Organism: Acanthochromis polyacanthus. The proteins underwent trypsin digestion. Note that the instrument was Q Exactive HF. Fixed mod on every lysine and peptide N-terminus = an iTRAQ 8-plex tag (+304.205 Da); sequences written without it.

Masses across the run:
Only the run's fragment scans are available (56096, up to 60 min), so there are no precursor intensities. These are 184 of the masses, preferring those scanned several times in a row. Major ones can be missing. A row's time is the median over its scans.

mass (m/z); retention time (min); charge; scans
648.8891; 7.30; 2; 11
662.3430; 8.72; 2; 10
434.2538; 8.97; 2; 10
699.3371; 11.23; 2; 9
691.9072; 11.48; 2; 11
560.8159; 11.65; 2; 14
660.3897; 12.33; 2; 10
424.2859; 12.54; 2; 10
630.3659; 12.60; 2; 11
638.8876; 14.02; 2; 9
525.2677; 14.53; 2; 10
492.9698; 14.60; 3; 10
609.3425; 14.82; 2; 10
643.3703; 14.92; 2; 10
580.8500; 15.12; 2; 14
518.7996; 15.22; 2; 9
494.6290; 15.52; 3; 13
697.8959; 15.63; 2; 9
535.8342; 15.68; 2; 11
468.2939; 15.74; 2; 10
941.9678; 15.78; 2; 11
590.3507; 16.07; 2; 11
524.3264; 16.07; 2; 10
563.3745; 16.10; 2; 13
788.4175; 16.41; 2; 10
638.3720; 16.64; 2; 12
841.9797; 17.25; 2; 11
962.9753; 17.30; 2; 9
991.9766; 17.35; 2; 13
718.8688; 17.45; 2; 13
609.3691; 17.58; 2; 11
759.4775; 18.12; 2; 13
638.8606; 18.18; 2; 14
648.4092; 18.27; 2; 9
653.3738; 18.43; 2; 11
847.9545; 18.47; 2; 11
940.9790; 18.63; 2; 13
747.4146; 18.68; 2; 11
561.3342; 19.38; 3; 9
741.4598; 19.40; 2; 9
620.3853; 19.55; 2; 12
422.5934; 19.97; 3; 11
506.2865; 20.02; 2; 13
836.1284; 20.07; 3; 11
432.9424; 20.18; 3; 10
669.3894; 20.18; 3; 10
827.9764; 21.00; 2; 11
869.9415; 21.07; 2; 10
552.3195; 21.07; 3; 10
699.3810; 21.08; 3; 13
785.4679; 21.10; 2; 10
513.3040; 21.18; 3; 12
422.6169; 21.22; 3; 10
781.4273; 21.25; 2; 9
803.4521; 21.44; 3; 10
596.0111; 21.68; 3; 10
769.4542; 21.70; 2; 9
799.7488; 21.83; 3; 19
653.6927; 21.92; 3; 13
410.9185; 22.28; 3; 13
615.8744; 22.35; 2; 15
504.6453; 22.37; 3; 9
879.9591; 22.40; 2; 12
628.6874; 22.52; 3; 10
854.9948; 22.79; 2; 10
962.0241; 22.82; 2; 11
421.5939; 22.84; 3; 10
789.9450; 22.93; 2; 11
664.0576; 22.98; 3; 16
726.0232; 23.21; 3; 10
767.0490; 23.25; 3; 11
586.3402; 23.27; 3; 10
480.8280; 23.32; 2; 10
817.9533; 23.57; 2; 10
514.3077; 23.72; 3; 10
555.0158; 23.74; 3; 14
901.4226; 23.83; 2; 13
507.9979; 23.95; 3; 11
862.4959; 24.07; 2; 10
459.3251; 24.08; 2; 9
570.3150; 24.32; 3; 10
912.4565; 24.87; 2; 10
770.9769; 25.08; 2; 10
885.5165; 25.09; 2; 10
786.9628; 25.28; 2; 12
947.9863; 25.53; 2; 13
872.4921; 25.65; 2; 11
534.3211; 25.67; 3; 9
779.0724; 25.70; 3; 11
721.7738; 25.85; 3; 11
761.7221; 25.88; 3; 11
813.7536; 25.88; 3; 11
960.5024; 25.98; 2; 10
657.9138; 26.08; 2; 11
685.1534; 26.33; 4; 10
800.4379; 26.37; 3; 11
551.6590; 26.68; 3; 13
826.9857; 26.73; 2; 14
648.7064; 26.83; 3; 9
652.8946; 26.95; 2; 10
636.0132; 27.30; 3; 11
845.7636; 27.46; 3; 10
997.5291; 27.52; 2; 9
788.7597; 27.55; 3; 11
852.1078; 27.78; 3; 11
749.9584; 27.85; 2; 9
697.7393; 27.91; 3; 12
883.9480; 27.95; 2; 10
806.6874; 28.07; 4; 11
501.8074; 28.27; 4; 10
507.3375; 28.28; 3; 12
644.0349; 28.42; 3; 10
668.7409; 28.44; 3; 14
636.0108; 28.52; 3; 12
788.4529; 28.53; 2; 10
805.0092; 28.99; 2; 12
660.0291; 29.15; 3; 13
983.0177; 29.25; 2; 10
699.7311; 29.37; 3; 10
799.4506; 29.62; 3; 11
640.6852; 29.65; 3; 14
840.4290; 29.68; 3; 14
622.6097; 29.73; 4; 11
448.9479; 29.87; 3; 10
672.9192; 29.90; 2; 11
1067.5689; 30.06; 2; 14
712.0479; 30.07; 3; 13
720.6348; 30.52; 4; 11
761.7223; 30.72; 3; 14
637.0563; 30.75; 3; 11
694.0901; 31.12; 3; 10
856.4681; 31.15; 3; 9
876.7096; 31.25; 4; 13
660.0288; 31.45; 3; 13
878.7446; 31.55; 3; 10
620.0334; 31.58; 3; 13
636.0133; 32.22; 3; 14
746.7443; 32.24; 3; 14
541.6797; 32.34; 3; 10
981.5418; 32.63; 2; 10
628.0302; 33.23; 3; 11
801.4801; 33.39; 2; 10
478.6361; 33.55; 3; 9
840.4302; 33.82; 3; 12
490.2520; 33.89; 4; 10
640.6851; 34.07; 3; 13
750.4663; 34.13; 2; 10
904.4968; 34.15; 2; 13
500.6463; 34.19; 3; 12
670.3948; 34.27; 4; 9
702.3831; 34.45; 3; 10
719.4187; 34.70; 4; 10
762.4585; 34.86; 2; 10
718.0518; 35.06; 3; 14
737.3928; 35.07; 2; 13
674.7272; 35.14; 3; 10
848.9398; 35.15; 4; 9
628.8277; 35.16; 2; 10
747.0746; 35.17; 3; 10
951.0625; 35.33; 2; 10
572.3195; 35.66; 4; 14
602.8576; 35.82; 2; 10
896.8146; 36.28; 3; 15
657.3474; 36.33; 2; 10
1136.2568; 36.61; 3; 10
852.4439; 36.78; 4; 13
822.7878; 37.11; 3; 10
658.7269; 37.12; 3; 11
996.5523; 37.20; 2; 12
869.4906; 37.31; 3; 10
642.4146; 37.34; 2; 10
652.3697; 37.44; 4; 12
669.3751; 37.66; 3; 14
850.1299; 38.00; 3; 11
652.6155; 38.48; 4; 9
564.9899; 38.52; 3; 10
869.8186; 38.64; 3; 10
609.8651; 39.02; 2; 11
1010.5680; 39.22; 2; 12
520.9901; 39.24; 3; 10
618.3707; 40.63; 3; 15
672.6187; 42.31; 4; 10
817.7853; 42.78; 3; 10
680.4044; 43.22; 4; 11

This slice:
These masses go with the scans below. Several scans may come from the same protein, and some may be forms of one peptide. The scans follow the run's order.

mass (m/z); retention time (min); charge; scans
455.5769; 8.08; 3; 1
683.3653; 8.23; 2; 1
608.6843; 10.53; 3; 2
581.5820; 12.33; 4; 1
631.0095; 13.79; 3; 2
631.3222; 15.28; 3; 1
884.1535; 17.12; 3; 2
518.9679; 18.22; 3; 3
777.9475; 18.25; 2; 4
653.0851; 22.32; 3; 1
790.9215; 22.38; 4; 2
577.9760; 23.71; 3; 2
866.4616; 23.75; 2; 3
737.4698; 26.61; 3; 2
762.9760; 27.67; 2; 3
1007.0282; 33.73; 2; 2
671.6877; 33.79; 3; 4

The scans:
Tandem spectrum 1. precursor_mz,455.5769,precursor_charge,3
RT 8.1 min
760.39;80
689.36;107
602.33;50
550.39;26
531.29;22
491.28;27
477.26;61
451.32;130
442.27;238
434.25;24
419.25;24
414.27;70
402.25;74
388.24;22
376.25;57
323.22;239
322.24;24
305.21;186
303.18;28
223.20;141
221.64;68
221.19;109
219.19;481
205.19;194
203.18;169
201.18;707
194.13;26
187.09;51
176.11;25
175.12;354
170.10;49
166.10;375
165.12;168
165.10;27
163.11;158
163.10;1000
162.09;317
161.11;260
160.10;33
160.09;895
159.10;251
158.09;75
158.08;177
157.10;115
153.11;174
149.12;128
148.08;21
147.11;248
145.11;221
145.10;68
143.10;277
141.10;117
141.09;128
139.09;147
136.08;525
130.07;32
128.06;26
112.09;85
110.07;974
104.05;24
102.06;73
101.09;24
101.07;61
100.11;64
Labelled peaks: 175.12 is y1 +R | 303.18 is y3 +AG | 402.25 is y4 +V | 531.29 is y5 +E | 602.33 is y6 +A | 689.36 is y7 +S | 760.39 is y8 +A | 442.27 is b1 +H | 221.64 is b1^2 | 158.09 is y1-NH3 | 414.27 is a1 | 102.06 is E immonium | 110.07 is H immonium | 112.09 is R-NH3 immonium | 136.08 is Y immonium | 305.21 is tag ion
Best match: HYASAEVAGR [99%]

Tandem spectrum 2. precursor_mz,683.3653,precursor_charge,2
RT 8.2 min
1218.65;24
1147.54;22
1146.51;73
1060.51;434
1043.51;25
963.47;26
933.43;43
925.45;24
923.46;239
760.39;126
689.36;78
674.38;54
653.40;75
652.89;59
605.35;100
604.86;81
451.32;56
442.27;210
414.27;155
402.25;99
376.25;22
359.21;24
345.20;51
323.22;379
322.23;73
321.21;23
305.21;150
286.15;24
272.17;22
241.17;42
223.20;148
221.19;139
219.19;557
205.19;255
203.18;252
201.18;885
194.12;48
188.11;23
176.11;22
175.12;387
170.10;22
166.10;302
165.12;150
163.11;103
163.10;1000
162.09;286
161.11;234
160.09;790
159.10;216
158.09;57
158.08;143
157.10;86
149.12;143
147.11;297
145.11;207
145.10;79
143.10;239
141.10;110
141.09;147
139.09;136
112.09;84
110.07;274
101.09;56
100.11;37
Labelled peaks: 175.12 is y1 +R | 402.25 is y4 +VAG | 689.36 is y7 +SAE | 760.39 is y8 +A | 923.46 is y9 +Y | 442.27 is b1 +H | 158.09 is y1-NH3 | 286.15 is y3-NH3 | 414.27 is a1 | 110.07 is H immonium | 112.09 is R-NH3 immonium | 305.21 is tag ion
Best match: HYASAEVAGR isolated at M+1 [85%]

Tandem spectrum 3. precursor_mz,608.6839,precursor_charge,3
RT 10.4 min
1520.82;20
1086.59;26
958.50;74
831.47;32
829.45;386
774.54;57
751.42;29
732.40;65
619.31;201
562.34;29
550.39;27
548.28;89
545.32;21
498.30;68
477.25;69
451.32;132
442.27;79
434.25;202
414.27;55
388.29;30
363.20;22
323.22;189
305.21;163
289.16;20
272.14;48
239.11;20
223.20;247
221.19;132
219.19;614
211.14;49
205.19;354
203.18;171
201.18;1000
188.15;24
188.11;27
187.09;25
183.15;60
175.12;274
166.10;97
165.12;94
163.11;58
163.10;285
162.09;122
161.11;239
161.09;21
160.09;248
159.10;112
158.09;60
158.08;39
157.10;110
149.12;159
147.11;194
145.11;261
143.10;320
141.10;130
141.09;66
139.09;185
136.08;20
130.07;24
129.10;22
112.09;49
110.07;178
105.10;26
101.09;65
Labelled peaks: 175.12 is y1 +R | 289.16 is y2 +N | 477.25 is y4 +ST | 548.28 is y5 +A | 619.31 is y6 +A | 732.40 is y7 +I | 829.45 is y8 +P | 958.50 is y9 +E | 434.25 is b1 +E | 498.30 is b3^2 +KE | 158.09 is y1-NH3 | 272.14 is y2-NH3 | 112.09 is R-NH3 immonium | 305.21 is tag ion
Best match: EKEPIAASTNR [99%]

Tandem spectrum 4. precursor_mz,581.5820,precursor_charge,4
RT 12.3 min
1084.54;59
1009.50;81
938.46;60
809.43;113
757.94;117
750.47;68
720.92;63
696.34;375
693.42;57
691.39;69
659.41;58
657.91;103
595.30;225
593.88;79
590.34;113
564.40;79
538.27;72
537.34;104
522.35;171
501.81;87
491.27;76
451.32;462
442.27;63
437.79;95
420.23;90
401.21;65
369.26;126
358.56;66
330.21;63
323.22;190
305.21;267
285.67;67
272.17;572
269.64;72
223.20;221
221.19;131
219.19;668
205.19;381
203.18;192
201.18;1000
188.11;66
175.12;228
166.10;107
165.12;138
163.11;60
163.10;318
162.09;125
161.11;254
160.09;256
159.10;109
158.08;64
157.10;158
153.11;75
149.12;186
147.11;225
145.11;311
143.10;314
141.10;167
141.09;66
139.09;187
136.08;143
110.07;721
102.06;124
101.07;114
Labelled peaks: 175.12 is y1 +R | 272.17 is y2 +P | 401.21 is y3 +E | 538.27 is y4 +H | 269.64 is y4^2 | 595.30 is y5 +G | 696.34 is y6 +T | 809.43 is y7 +I | 938.46 is y8 +E | 1009.50 is y9 +A | 369.26 is b1^2 +K | 437.79 is b2^2 +H | 501.81 is b3^2 +Q | 537.34 is b4^2 +A | 358.56 is b4^3 | 593.88 is b5^2 +L | 657.91 is b6^2 +Q | 693.42 is b7^2 +A | 757.94 is b8^2 +E | 101.07 is Q immonium | 102.06 is E immonium | 110.07 is H immonium | 305.21 is tag ion
Best match: KHQALQAEITGHEPR [99%]

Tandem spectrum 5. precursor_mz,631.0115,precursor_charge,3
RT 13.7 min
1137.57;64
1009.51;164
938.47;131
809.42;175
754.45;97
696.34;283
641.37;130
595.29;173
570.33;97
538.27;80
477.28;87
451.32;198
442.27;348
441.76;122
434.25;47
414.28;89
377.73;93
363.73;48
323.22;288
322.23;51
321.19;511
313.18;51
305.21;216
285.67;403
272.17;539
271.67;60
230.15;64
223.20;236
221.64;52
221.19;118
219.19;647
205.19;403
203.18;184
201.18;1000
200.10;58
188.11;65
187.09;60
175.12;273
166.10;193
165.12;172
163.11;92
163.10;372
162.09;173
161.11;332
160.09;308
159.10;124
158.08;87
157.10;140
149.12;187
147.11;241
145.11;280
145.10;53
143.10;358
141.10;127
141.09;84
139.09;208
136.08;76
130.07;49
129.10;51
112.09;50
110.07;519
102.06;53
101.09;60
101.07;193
Relative to scan 4, this peptide measures about 432.29 Da lighter. Recurring here: that scan's y1, y2, y4, y5, y6, y7, y8 and y9. Moved by the same mass, divided by the ion's charge: scan 4's b2^2 to 221.64 (b1^2 here), b3^2 to 285.67 (b2^2 here), b4^2 to 321.19 (b3^2 here), b5^2 to 377.73 (b4^2 here), b7^2 to 477.28 (b6^2 here).
Labelled peaks: 175.12 is y1 +R | 272.17 is y2 +P | 538.27 is y4 +HE | 595.29 is y5 +G | 696.34 is y6 +T | 809.42 is y7 +I | 938.47 is y8 +E | 1009.51 is y9 +A | 1137.57 is y10 +Q | 442.27 is b1 +H | 221.64 is b1^2 | 570.33 is b2 +Q | 285.67 is b2^2 | 641.37 is b3 +A | 321.19 is b3^2 | 754.45 is b4 +L | 377.73 is b4^2 | 441.76 is b5^2 +Q | 477.28 is b6^2 +A | 414.28 is a1 | 101.07 is Q immonium | 102.06 is E immonium | 110.07 is H immonium | 112.09 is R-NH3 immonium | 305.21 is tag ion
Best match: HQALQAEITGHEPR [90%]

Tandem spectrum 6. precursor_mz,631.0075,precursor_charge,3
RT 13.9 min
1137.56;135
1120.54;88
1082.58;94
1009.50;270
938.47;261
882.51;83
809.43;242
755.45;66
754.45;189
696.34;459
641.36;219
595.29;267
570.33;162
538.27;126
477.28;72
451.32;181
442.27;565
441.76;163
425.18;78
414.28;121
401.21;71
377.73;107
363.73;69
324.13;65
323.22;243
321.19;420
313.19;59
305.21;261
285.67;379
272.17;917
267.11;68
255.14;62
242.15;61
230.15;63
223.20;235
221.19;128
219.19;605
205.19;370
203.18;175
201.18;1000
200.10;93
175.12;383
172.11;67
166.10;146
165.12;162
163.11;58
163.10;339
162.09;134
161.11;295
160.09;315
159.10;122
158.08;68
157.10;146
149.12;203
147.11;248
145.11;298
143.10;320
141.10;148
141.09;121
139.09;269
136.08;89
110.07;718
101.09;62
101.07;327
Same precursor as scan 5 and at about the same time. The peaks in common include that scan's y2, y4, y5, y6, y7, y8, y9 and y10.
Labelled peaks: 175.12 is y1 +R | 272.17 is y2 +P | 401.21 is y3 +E | 538.27 is y4 +H | 595.29 is y5 +G | 696.34 is y6 +T | 809.43 is y7 +I | 938.47 is y8 +E | 1009.50 is y9 +A | 1137.56 is y10 +Q | 442.27 is b1 +H | 570.33 is b2 +Q | 285.67 is b2^2 | 641.36 is b3 +A | 321.19 is b3^2 | 754.45 is b4 +L | 377.73 is b4^2 | 882.51 is b5 +Q | 441.76 is b5^2 | 477.28 is b6^2 +A | 1082.58 is b7 +E | 255.14 is y2-NH3 | 1120.54 is y10-NH3 | 414.28 is a1 | 172.11 is internal QA-CO | 200.10 is internal QA | 242.15 is internal LQ | 267.11 is internal HE | 313.19 is internal QAL | 324.13 is internal GHE | 425.18 is internal TGHE | 101.07 is Q immonium | 110.07 is H immonium | 305.21 is tag ion
Best match: HQALQAEITGHEPR [99%]

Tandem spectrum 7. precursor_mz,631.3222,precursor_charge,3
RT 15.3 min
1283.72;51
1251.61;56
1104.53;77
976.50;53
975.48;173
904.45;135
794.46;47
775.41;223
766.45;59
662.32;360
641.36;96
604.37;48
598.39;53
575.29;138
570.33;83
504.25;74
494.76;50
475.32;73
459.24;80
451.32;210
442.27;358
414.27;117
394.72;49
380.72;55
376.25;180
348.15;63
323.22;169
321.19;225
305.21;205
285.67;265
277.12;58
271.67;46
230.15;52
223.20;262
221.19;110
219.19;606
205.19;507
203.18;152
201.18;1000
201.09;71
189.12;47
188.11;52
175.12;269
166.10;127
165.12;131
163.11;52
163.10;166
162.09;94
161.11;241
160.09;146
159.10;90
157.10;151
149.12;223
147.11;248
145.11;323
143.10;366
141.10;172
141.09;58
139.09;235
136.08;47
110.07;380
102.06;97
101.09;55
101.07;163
Labelled peaks: 175.12 is y1 +R | 504.25 is y4 +NQS | 575.29 is y5 +A | 662.32 is y6 +S | 775.41 is y7 +L | 904.45 is y8 +E | 975.48 is y9 +A | 1104.53 is y10 +E | 1251.61 is y11 +F | 442.27 is b1 +H | 570.33 is b2 +Q | 285.67 is b2^2 | 641.36 is b3 +A | 321.19 is b3^2 | 394.72 is b4^2 +F | 459.24 is b5^2 +E | 494.76 is b6^2 +A | 414.27 is a1 | 348.15 is internal AFE | 101.07 is Q immonium | 102.06 is E immonium | 110.07 is H immonium
Best match: HQAFEAELSANQSR [99%]

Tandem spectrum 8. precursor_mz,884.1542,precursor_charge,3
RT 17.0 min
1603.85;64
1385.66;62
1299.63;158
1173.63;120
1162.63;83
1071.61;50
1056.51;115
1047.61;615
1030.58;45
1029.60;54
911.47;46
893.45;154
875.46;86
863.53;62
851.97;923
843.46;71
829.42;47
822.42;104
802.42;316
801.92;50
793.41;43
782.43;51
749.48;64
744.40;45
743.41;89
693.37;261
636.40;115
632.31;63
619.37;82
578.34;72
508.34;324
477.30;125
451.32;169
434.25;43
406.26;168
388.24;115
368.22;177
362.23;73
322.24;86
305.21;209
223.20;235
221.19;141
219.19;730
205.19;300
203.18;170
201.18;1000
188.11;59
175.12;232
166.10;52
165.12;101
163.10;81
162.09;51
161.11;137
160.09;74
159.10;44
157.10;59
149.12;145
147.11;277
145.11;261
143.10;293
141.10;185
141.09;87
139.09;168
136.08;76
Labelled peaks: 451.32 is y1 +K | 508.34 is y2 +G | 636.40 is y3 +Q | 749.48 is y4 +L | 863.53 is y5 +N | 1047.61 is y7 +PS | 1162.63 is y8 +D | 406.26 is b1 +T | 477.30 is b2 +A | 578.34 is b3 +T | 693.37 is b4 +D | 822.42 is b5 +E | 893.45 is b6 +A | 1056.51 is b7 +Y | 1603.85 is b9 +KD | 802.42 is b9^2 | 619.37 is y3-NH3 | 1029.60 is y7-H2O | 1030.58 is y7-NH3 | 793.41 is b9-H2O^2 | 136.08 is Y immonium | 305.21 is tag ion
Best match: TATDEAYKDPSNLQGK [99%]

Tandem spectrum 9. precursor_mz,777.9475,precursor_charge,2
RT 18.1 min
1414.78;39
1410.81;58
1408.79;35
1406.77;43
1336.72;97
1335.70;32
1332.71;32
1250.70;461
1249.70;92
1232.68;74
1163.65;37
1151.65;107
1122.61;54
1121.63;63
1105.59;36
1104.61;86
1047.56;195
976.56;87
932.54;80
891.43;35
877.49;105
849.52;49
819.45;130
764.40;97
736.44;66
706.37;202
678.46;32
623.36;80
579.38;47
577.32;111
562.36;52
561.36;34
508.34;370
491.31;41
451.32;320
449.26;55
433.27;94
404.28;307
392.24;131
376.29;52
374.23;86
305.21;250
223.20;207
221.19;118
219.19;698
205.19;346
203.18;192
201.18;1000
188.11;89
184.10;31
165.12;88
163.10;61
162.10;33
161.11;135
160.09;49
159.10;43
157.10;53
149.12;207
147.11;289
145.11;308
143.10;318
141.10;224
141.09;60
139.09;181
Labelled peaks: 451.32 is y1 +K | 508.34 is y2 +G | 623.36 is y3 +D | 736.44 is y4 +L | 849.52 is y5 +L | 1163.65 is y8 +GQE | 392.24 is b1 +S | 449.26 is b2 +G | 577.32 is b3 +Q | 706.37 is b4 +E | 819.45 is b5 +L | 932.54 is b6 +L | 1047.56 is b7 +D | 491.31 is y2-NH3 | 305.21 is tag ion
Best match: SGQELLDGK [99%]
Another precursor seems to contribute: VSGSELVQK/2 at m/z 777.97, with 579.38 is y2 | 764.40 is b5 | 877.49 is b6 | 976.56 is b7 | 1104.61 is b8 | 1151.65 is y8

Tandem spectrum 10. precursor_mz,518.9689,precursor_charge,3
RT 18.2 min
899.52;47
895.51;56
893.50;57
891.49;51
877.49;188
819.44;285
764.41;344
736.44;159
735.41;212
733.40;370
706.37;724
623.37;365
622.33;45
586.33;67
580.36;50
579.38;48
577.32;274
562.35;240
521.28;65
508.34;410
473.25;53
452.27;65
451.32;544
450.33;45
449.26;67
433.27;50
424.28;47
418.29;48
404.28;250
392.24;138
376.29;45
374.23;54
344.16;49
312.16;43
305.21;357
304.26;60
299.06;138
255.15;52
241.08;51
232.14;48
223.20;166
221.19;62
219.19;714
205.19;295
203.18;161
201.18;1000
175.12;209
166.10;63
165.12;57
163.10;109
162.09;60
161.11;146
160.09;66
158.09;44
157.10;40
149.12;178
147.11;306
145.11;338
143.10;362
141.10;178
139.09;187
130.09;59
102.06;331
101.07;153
The same neutral mass as scan 9, at another charge and at about the same time. Recurring here: scan 9's b2, b3, b4, b5, y1, y2, y3 and y4.
Labelled peaks: 451.32 is y1 +K | 508.34 is y2 +G | 623.37 is y3 +D | 736.44 is y4 +L | 392.24 is b1 +S | 449.26 is b2 +G | 577.32 is b3 +Q | 706.37 is b4 +E | 819.44 is b5 +L | 101.07 is Q immonium | 102.06 is E immonium | 305.21 is tag ion
Best match: SGQELLDGK [99%]

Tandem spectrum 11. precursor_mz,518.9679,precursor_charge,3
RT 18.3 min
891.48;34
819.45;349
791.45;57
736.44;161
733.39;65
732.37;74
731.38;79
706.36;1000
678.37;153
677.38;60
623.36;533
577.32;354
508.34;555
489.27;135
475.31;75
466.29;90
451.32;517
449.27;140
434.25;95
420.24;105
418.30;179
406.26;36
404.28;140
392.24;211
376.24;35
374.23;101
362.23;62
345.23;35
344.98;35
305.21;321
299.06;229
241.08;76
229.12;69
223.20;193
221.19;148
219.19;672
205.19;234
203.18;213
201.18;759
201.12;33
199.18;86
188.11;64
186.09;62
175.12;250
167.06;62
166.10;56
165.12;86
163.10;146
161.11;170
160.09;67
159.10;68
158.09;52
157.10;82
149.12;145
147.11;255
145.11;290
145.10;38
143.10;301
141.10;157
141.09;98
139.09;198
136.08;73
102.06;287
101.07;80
The same neutral mass as scan 9, at another charge and at about the same time. Shared peaks include that scan's b2, b3, b4, b5, y1, y2, y3 and y4.
Labelled peaks: 451.32 is y1 +K | 508.34 is y2 +G | 623.36 is y3 +D | 736.44 is y4 +L | 392.24 is b1 +S | 449.27 is b2 +G | 577.32 is b3 +Q | 706.36 is b4 +E | 819.45 is b5 +L | 678.37 is a4 | 791.45 is a5 | 101.07 is Q immonium | 102.06 is E immonium | 305.21 is tag ion
Best match: SGQELLDGK [99%]

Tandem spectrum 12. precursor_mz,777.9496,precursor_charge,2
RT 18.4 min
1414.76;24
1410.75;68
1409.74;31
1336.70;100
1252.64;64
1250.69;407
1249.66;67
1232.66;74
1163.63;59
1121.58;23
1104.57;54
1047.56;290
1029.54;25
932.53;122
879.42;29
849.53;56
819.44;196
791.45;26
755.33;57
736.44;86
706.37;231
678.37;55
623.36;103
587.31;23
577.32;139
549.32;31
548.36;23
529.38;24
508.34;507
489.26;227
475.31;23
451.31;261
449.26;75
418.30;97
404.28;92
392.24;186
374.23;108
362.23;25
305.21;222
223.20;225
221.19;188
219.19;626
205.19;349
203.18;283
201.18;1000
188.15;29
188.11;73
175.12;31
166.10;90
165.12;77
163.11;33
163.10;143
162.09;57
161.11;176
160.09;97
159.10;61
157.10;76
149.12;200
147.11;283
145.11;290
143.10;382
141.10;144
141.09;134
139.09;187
The same neutral mass as scan 10, at another charge and at about the same time. The peaks in common include scan 10's b2, b3, b4, b5, y1, y2, y3 and y4.
Labelled peaks: 451.31 is y1 +K | 508.34 is y2 +G | 623.36 is y3 +D | 736.44 is y4 +L | 849.53 is y5 +L | 1163.63 is y8 +GQE | 392.24 is b1 +S | 449.26 is b2 +G | 577.32 is b3 +Q | 706.37 is b4 +E | 819.44 is b5 +L | 932.53 is b6 +L | 1047.56 is b7 +D | 1104.57 is b8 +G | 1029.54 is b7-H2O | 549.32 is a3 | 678.37 is a4 | 791.45 is a5 | 305.21 is tag ion
Best match: SGQELLDGK [99%]

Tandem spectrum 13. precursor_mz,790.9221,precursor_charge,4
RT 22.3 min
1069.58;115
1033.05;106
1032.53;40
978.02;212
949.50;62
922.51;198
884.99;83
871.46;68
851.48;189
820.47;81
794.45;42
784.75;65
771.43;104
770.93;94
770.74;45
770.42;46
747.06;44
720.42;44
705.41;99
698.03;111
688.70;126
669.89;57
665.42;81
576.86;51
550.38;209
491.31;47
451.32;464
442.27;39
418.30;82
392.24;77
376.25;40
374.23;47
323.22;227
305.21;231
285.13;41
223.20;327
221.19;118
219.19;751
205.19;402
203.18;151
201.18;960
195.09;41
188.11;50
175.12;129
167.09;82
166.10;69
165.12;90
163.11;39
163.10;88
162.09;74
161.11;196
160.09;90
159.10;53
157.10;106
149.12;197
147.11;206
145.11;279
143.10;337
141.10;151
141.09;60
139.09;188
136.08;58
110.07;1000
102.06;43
Labelled peaks: 451.32 is y1 +K | 550.38 is y2 +V | 665.42 is y3 +D | 794.45 is y4 +E | 851.48 is y5 +G | 922.51 is y6 +A | 1069.58 is y7 +F | 392.24 is b1 +S | 491.31 is b2 +V | 720.42 is b4 +TQ | 576.86 is b5^2 +K | 669.89 is b7^2 +GE | 705.41 is b8^2 +A | 770.93 is b9^2 +M | 820.47 is b10^2 +V | 884.99 is b11^2 +E | 949.50 is b12^2 +E | 978.02 is b13^2 +G | 698.03 is b14^3 +H | 747.06 is b15^3 +F | 770.74 is b16^3 +A | 102.06 is E immonium | 110.07 is H immonium | 305.21 is tag ion | 771.43 is b9^2 iso1
Best match: SVTQKGEAMVEEGHFAGEDVK [99%]

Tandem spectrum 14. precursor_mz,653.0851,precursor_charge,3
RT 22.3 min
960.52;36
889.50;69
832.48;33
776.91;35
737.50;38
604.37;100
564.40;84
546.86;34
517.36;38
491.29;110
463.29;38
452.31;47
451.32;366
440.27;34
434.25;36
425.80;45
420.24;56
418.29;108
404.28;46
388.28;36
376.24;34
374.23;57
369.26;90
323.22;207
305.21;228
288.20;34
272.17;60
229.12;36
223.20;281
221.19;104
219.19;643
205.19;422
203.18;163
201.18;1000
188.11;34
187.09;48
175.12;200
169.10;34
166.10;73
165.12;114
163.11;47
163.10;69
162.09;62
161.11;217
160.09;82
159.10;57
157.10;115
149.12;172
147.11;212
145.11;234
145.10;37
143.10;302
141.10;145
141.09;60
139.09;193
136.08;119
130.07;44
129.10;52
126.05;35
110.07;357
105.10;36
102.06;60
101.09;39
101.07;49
Labelled peaks: 451.32 is y1 +K | 564.40 is y2 +L | 737.50 is b1 +K | 369.26 is b1^2 | 425.80 is b2^2 +L | 546.86 is b4^2 +LE | 102.06 is E immonium | 305.21 is tag ion
Best match: KLLEATELK [90%]

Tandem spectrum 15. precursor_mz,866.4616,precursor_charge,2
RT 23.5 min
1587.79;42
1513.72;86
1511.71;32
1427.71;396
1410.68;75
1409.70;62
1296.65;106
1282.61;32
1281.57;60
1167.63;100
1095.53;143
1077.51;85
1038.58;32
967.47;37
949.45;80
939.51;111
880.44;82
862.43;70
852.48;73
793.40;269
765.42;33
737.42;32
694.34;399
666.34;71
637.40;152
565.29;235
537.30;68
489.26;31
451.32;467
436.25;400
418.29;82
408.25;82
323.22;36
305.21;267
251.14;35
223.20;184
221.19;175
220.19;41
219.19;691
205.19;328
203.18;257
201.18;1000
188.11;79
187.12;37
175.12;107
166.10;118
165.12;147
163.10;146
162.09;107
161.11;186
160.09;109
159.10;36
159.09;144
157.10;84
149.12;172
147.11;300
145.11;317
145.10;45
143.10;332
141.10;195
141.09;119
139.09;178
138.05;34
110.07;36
Labelled peaks: 451.32 is y1 +K | 637.40 is y2 +W | 852.48 is y4 +SQ | 939.51 is y5 +S | 1038.58 is y6 +V | 1167.63 is y7 +E | 1296.65 is y8 +E | 436.25 is b1 +M | 565.29 is b2 +E | 694.34 is b3 +E | 793.40 is b4 +V | 880.44 is b5 +S | 967.47 is b6 +S | 1095.53 is b7 +Q | 862.43 is b5-H2O | 949.45 is b6-H2O | 1077.51 is b7-H2O | 408.25 is a1 | 537.30 is a2 | 666.34 is a3 | 159.09 is W immonium | 305.21 is tag ion
Best match: MEEVSSQWK [99%]

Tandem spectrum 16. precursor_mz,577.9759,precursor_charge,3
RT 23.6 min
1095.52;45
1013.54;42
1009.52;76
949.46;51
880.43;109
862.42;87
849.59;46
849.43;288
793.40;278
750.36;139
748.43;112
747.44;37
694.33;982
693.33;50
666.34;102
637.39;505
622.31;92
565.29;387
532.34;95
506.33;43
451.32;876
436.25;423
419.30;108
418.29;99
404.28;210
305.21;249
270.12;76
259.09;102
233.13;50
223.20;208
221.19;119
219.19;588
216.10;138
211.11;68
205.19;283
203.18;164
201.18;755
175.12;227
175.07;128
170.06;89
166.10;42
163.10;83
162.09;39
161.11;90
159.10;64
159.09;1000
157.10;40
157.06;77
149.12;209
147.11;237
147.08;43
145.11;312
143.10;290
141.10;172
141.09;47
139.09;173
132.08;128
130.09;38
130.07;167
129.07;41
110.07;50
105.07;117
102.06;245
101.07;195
The same neutral mass as scan 15, at another charge and at about the same time. The peaks in common include that scan's b1, b2, b3, b4, b5, b7, y1 and y2.
Labelled peaks: 451.32 is y1 +K | 637.39 is y2 +W | 436.25 is b1 +M | 565.29 is b2 +E | 694.33 is b3 +E | 793.40 is b4 +V | 880.43 is b5 +S | 1095.52 is b7 +SQ | 747.44 is y3-H2O | 748.43 is y3-NH3 | 862.42 is b5-H2O | 949.46 is b6-H2O | 666.34 is a3 | 101.07 is Q immonium | 102.06 is E immonium | 159.09 is W immonium | 305.21 is tag ion
Best match: MEEVSSQWK [99%]

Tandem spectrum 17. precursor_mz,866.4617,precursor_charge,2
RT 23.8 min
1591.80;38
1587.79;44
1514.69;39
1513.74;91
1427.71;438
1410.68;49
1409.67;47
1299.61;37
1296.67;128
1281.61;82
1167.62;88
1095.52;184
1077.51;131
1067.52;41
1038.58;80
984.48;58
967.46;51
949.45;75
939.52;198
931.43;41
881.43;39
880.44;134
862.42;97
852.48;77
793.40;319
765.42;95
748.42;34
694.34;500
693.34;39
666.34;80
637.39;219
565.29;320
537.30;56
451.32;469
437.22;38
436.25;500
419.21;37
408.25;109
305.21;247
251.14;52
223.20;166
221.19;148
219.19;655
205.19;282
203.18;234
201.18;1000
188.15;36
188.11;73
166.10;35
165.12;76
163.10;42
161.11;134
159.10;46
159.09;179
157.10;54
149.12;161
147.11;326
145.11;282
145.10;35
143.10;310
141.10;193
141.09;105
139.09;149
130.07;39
Same precursor as scan 15 and at about the same time. Recurring here: that scan's b7, y1, y2, y4, y5, y6, y7 and y8.
Labelled peaks: 451.32 is y1 +K | 637.39 is y2 +W | 852.48 is y4 +SQ | 939.52 is y5 +S | 1038.58 is y6 +V | 1167.62 is y7 +E | 1296.67 is y8 +E | 436.25 is b1 +M | 565.29 is b2 +E | 694.34 is b3 +E | 793.40 is b4 +V | 880.44 is b5 +S | 967.46 is b6 +S | 1095.52 is b7 +Q | 1281.61 is b8 +W | 748.42 is y3-NH3 | 862.42 is b5-H2O | 949.45 is b6-H2O | 1077.51 is b7-H2O | 408.25 is a1 | 537.30 is a2 | 666.34 is a3 | 1067.52 is a7 | 159.09 is W immonium | 305.21 is tag ion
Best match: MEEVSSQWK [99%]

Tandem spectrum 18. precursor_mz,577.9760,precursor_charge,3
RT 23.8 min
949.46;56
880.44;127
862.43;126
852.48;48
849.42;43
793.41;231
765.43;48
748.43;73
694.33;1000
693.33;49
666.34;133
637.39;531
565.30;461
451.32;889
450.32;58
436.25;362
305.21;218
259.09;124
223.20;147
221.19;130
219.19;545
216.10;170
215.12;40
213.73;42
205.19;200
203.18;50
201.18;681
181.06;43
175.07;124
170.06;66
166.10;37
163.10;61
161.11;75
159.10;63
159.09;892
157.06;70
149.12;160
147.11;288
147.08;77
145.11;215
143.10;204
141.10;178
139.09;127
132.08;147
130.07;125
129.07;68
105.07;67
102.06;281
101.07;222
The same precursor as scan 16 and at about the same time. The peaks in common include scan 16's b1, b2, b3, b4, b5, y1 and y2.
Labelled peaks: 451.32 is y1 +K | 637.39 is y2 +W | 852.48 is y4 +SQ | 436.25 is b1 +M | 565.30 is b2 +E | 694.33 is b3 +E | 793.41 is b4 +V | 880.44 is b5 +S | 748.43 is y3-NH3 | 862.43 is b5-H2O | 949.46 is b6-H2O | 666.34 is a3 | 147.08 is internal SS-CO | 157.06 is internal SS-H2O | 175.07 is internal SS | 216.10 is internal SQ | 259.09 is internal EE | 101.07 is Q immonium | 102.06 is E immonium | 159.09 is W immonium | 305.21 is tag ion
Best match: MEEVSSQWK [99%]

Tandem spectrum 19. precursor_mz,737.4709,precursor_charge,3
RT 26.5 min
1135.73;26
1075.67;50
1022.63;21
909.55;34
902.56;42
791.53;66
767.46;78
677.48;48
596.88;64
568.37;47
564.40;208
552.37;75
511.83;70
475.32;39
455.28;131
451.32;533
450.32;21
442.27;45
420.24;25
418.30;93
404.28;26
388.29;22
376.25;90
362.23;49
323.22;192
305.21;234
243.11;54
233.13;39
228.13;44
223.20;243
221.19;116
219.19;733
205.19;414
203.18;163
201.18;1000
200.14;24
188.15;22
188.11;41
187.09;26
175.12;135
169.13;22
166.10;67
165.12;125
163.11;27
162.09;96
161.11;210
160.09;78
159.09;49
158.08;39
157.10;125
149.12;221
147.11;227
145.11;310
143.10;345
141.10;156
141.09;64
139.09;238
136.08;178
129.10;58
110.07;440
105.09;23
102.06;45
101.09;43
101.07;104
Labelled peaks: 451.32 is y1 +K | 564.40 is y2 +L | 677.48 is y3 +L | 791.53 is y4 +N | 1075.67 is y7 +GVQ | 362.23 is b1 +G | 909.55 is b3 +KD | 455.28 is b3^2 | 1022.63 is b4 +L | 511.83 is b4^2 | 1135.73 is b5 +I | 568.37 is b5^2 | 596.88 is b6^2 +G | 767.46 is b9^2 +VQN | 902.56 is y5-NH3 | 101.07 is Q immonium | 305.21 is tag ion
Best match: GKDLIGVQNLLK [99%]

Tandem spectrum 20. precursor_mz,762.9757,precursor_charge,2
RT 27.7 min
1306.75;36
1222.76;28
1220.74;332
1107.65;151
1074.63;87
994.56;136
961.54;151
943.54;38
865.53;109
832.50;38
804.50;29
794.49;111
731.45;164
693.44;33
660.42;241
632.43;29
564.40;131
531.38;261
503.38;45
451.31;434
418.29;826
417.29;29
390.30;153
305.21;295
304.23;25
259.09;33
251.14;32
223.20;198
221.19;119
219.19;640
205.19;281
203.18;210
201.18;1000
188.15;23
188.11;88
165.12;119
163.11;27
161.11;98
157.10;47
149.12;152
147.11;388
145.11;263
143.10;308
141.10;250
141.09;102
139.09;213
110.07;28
Labelled peaks: 451.31 is y1 +K | 564.40 is y2 +L | 693.44 is y3 +E | 794.49 is y4 +T | 865.53 is y5 +A | 994.56 is y6 +E | 1107.65 is y7 +L | 418.29 is b1 +L | 531.38 is b2 +L | 660.42 is b3 +E | 731.45 is b4 +A | 832.50 is b5 +T | 961.54 is b6 +E | 1074.63 is b7 +L | 943.54 is b6-H2O | 390.30 is a1 | 503.38 is a2 | 632.43 is a3 | 305.21 is tag ion
Best match: LLEATELK [90%]; else ILEATELK [5%]
The I/L forms fit the peaks equally well.

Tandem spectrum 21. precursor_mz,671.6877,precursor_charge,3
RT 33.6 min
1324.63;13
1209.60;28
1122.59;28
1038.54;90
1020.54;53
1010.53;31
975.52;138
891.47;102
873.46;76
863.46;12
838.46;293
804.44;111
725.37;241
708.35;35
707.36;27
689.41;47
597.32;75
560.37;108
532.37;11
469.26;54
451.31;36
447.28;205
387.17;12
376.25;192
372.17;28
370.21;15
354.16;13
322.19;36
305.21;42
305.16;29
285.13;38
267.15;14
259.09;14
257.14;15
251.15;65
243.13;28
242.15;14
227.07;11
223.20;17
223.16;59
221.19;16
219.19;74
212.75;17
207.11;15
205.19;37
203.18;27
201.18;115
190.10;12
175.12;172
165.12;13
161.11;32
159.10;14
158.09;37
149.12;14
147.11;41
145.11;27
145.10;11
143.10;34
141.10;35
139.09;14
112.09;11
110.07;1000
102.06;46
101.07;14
Labelled peaks: 175.12 is y1 +R | 322.19 is y2 +F | 469.26 is y3 +F | 597.32 is y4 +Q | 725.37 is y5 +Q | 838.46 is y6 +L | 975.52 is y7 +H | 1122.59 is y8 +F | 1209.60 is y9 +S | 1324.63 is y10 +D | 376.25 is b1 +A | 447.28 is b2 +A | 560.37 is b3 +L | 689.41 is b4 +E | 804.44 is b5 +D | 891.47 is b6 +S | 1038.54 is b7 +F | 158.09 is y1-NH3 | 305.16 is y2-NH3 | 708.35 is y5-NH3 | 873.46 is b6-H2O | 1020.54 is b7-H2O | 532.37 is a3 | 223.16 is internal HL-CO | 242.15 is internal LQ | 243.13 is internal LE | 251.15 is internal HL | 257.14 is internal FH-CO | 285.13 is internal FH | 354.16 is internal SFH-H2O | 370.21 is internal LQQ | 372.17 is internal SFH | 101.07 is Q immonium | 102.06 is E immonium | 110.07 is H immonium | 112.09 is R-NH3 immonium | 305.21 is tag ion
Best match: AALEDSFHLQQFFR [99%]

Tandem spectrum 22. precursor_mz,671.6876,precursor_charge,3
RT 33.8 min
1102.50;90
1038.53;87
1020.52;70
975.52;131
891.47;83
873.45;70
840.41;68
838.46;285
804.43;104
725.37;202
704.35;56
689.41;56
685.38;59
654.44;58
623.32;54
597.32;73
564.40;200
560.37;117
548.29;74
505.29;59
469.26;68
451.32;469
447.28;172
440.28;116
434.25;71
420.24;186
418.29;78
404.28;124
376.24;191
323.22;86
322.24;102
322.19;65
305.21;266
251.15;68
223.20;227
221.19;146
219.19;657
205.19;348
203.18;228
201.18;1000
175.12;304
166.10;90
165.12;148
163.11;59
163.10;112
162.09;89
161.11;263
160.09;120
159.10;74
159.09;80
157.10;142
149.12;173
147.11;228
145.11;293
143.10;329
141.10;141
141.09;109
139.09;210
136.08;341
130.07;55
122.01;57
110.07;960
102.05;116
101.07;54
Same precursor as scan 21 and at about the same time. Recurring here: scan 21's b7, y1, y2, y3, y4, y5, y6 and y7.
Labelled peaks: 175.12 is y1 +R | 322.19 is y2 +F | 469.26 is y3 +F | 597.32 is y4 +Q | 725.37 is y5 +Q | 838.46 is y6 +L | 975.52 is y7 +H | 376.24 is b1 +A | 447.28 is b2 +A | 560.37 is b3 +L | 689.41 is b4 +E | 804.43 is b5 +D | 891.47 is b6 +S | 1038.53 is b7 +F | 873.45 is b6-H2O | 1020.52 is b7-H2O | 101.07 is Q immonium | 102.05 is E immonium | 110.07 is H immonium | 305.21 is tag ion
Best match: AALEDSFHLQQFFR [99%]

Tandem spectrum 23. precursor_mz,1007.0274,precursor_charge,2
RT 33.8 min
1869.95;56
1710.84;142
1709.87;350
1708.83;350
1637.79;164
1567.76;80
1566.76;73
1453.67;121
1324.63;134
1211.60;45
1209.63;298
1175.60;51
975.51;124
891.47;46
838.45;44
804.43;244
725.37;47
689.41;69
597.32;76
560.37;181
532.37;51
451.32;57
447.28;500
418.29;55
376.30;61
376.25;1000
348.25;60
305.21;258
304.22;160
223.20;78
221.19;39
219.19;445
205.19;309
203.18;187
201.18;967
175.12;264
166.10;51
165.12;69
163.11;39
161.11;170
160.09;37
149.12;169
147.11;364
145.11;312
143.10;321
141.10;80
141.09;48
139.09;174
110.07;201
The same neutral mass as scan 22, at another charge and at about the same time. Recurring here: that scan's b4, b5, b6, y1, y4, y5, y6 and y7.
Labelled peaks: 175.12 is y1 +R | 597.32 is y4 +QFF | 725.37 is y5 +Q | 838.45 is y6 +L | 975.51 is y7 +H | 1209.63 is y9 +SF | 1324.63 is y10 +D | 1453.67 is y11 +E | 1566.76 is y12 +L | 1637.79 is y13 +A | 376.25 is b1 +A | 447.28 is b2 +A | 560.37 is b3 +L | 689.41 is b4 +E | 804.43 is b5 +D | 891.47 is b6 +S | 1175.60 is b8 +FH | 348.25 is a1 | 532.37 is a3 | 110.07 is H immonium | 305.21 is tag ion | 1567.76 is y12 iso1
Best match: AALEDSFHLQQFFR [99%]

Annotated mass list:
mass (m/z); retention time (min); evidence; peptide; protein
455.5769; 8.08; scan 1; HYASAEVAGR; Spectrin alpha chain, non-erythrocytic 1 (A0A3Q1EVZ1)
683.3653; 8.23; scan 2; HYASAEVAGR isolated at M+1; Spectrin alpha chain, non-erythrocytic 1 (A0A3Q1EVZ1)
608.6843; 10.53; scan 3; EKEPIAASTNR; Spectrin alpha chain, non-erythrocytic 1 (A0A3Q1EVZ1)
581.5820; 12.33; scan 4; KHQALQAEITGHEPR; Spectrin alpha chain, non-erythrocytic 1 (A0A3Q1EVZ1)
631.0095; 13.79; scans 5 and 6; HQALQAEITGHEPR; Spectrin alpha chain, non-erythrocytic 1 (A0A3Q1EVZ1)
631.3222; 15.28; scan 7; HQAFEAELSANQSR; Spectrin alpha chain, non-erythrocytic 1 (A0A3Q1EVZ1)
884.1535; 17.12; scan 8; TATDEAYKDPSNLQGK; Spectrin alpha chain, non-erythrocytic 1 (A0A3Q1EVZ1)
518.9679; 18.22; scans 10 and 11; SGQELLDGK; Spectrin alpha chain, non-erythrocytic 1 (A0A3Q1EVZ1)
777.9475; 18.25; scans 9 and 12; SGQELLDGK; Spectrin alpha chain, non-erythrocytic 1 (A0A3Q1EVZ1)
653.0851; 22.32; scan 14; KLLEATELK; Spectrin alpha chain, non-erythrocytic 1 (A0A3Q1EVZ1)
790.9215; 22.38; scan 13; SVTQKGEAMVEEGHFAGEDVK; Spectrin alpha chain, non-erythrocytic 1 (A0A3Q1EVZ1)
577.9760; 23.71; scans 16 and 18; MEEVSSQWK; Spectrin alpha chain, non-erythrocytic 1 (A0A3Q1EVZ1)
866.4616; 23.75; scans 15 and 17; MEEVSSQWK; Spectrin alpha chain, non-erythrocytic 1 (A0A3Q1EVZ1)
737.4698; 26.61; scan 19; GKDLIGVQNLLK; Spectrin alpha chain, non-erythrocytic 1 (A0A3Q1EVZ1)
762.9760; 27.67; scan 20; LLEATELK; Spectrin alpha chain, non-erythrocytic 1 (A0A3Q1EVZ1)
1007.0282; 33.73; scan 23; AALEDSFHLQQFFR; Spectrin alpha chain, non-erythrocytic 1 (A0A3Q1EVZ1)
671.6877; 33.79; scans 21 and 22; AALEDSFHLQQFFR; Spectrin alpha chain, non-erythrocytic 1 (A0A3Q1EVZ1)

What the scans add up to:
- Scans 1, 2, 3, 4, 5, 6, 7, 8, 9, 10, 11, 12, 13, 14, 15, 16, 17, 18, 19, 20, 21, 22 and 23: 13 peptides of Spectrin alpha chain, non-erythrocytic 1 (A0A3Q1EVZ1). These scans cover residues 567-580, 595-610, 614-627, 634-670, 696-706, 739-765 and 768-788 of its 2348 residues.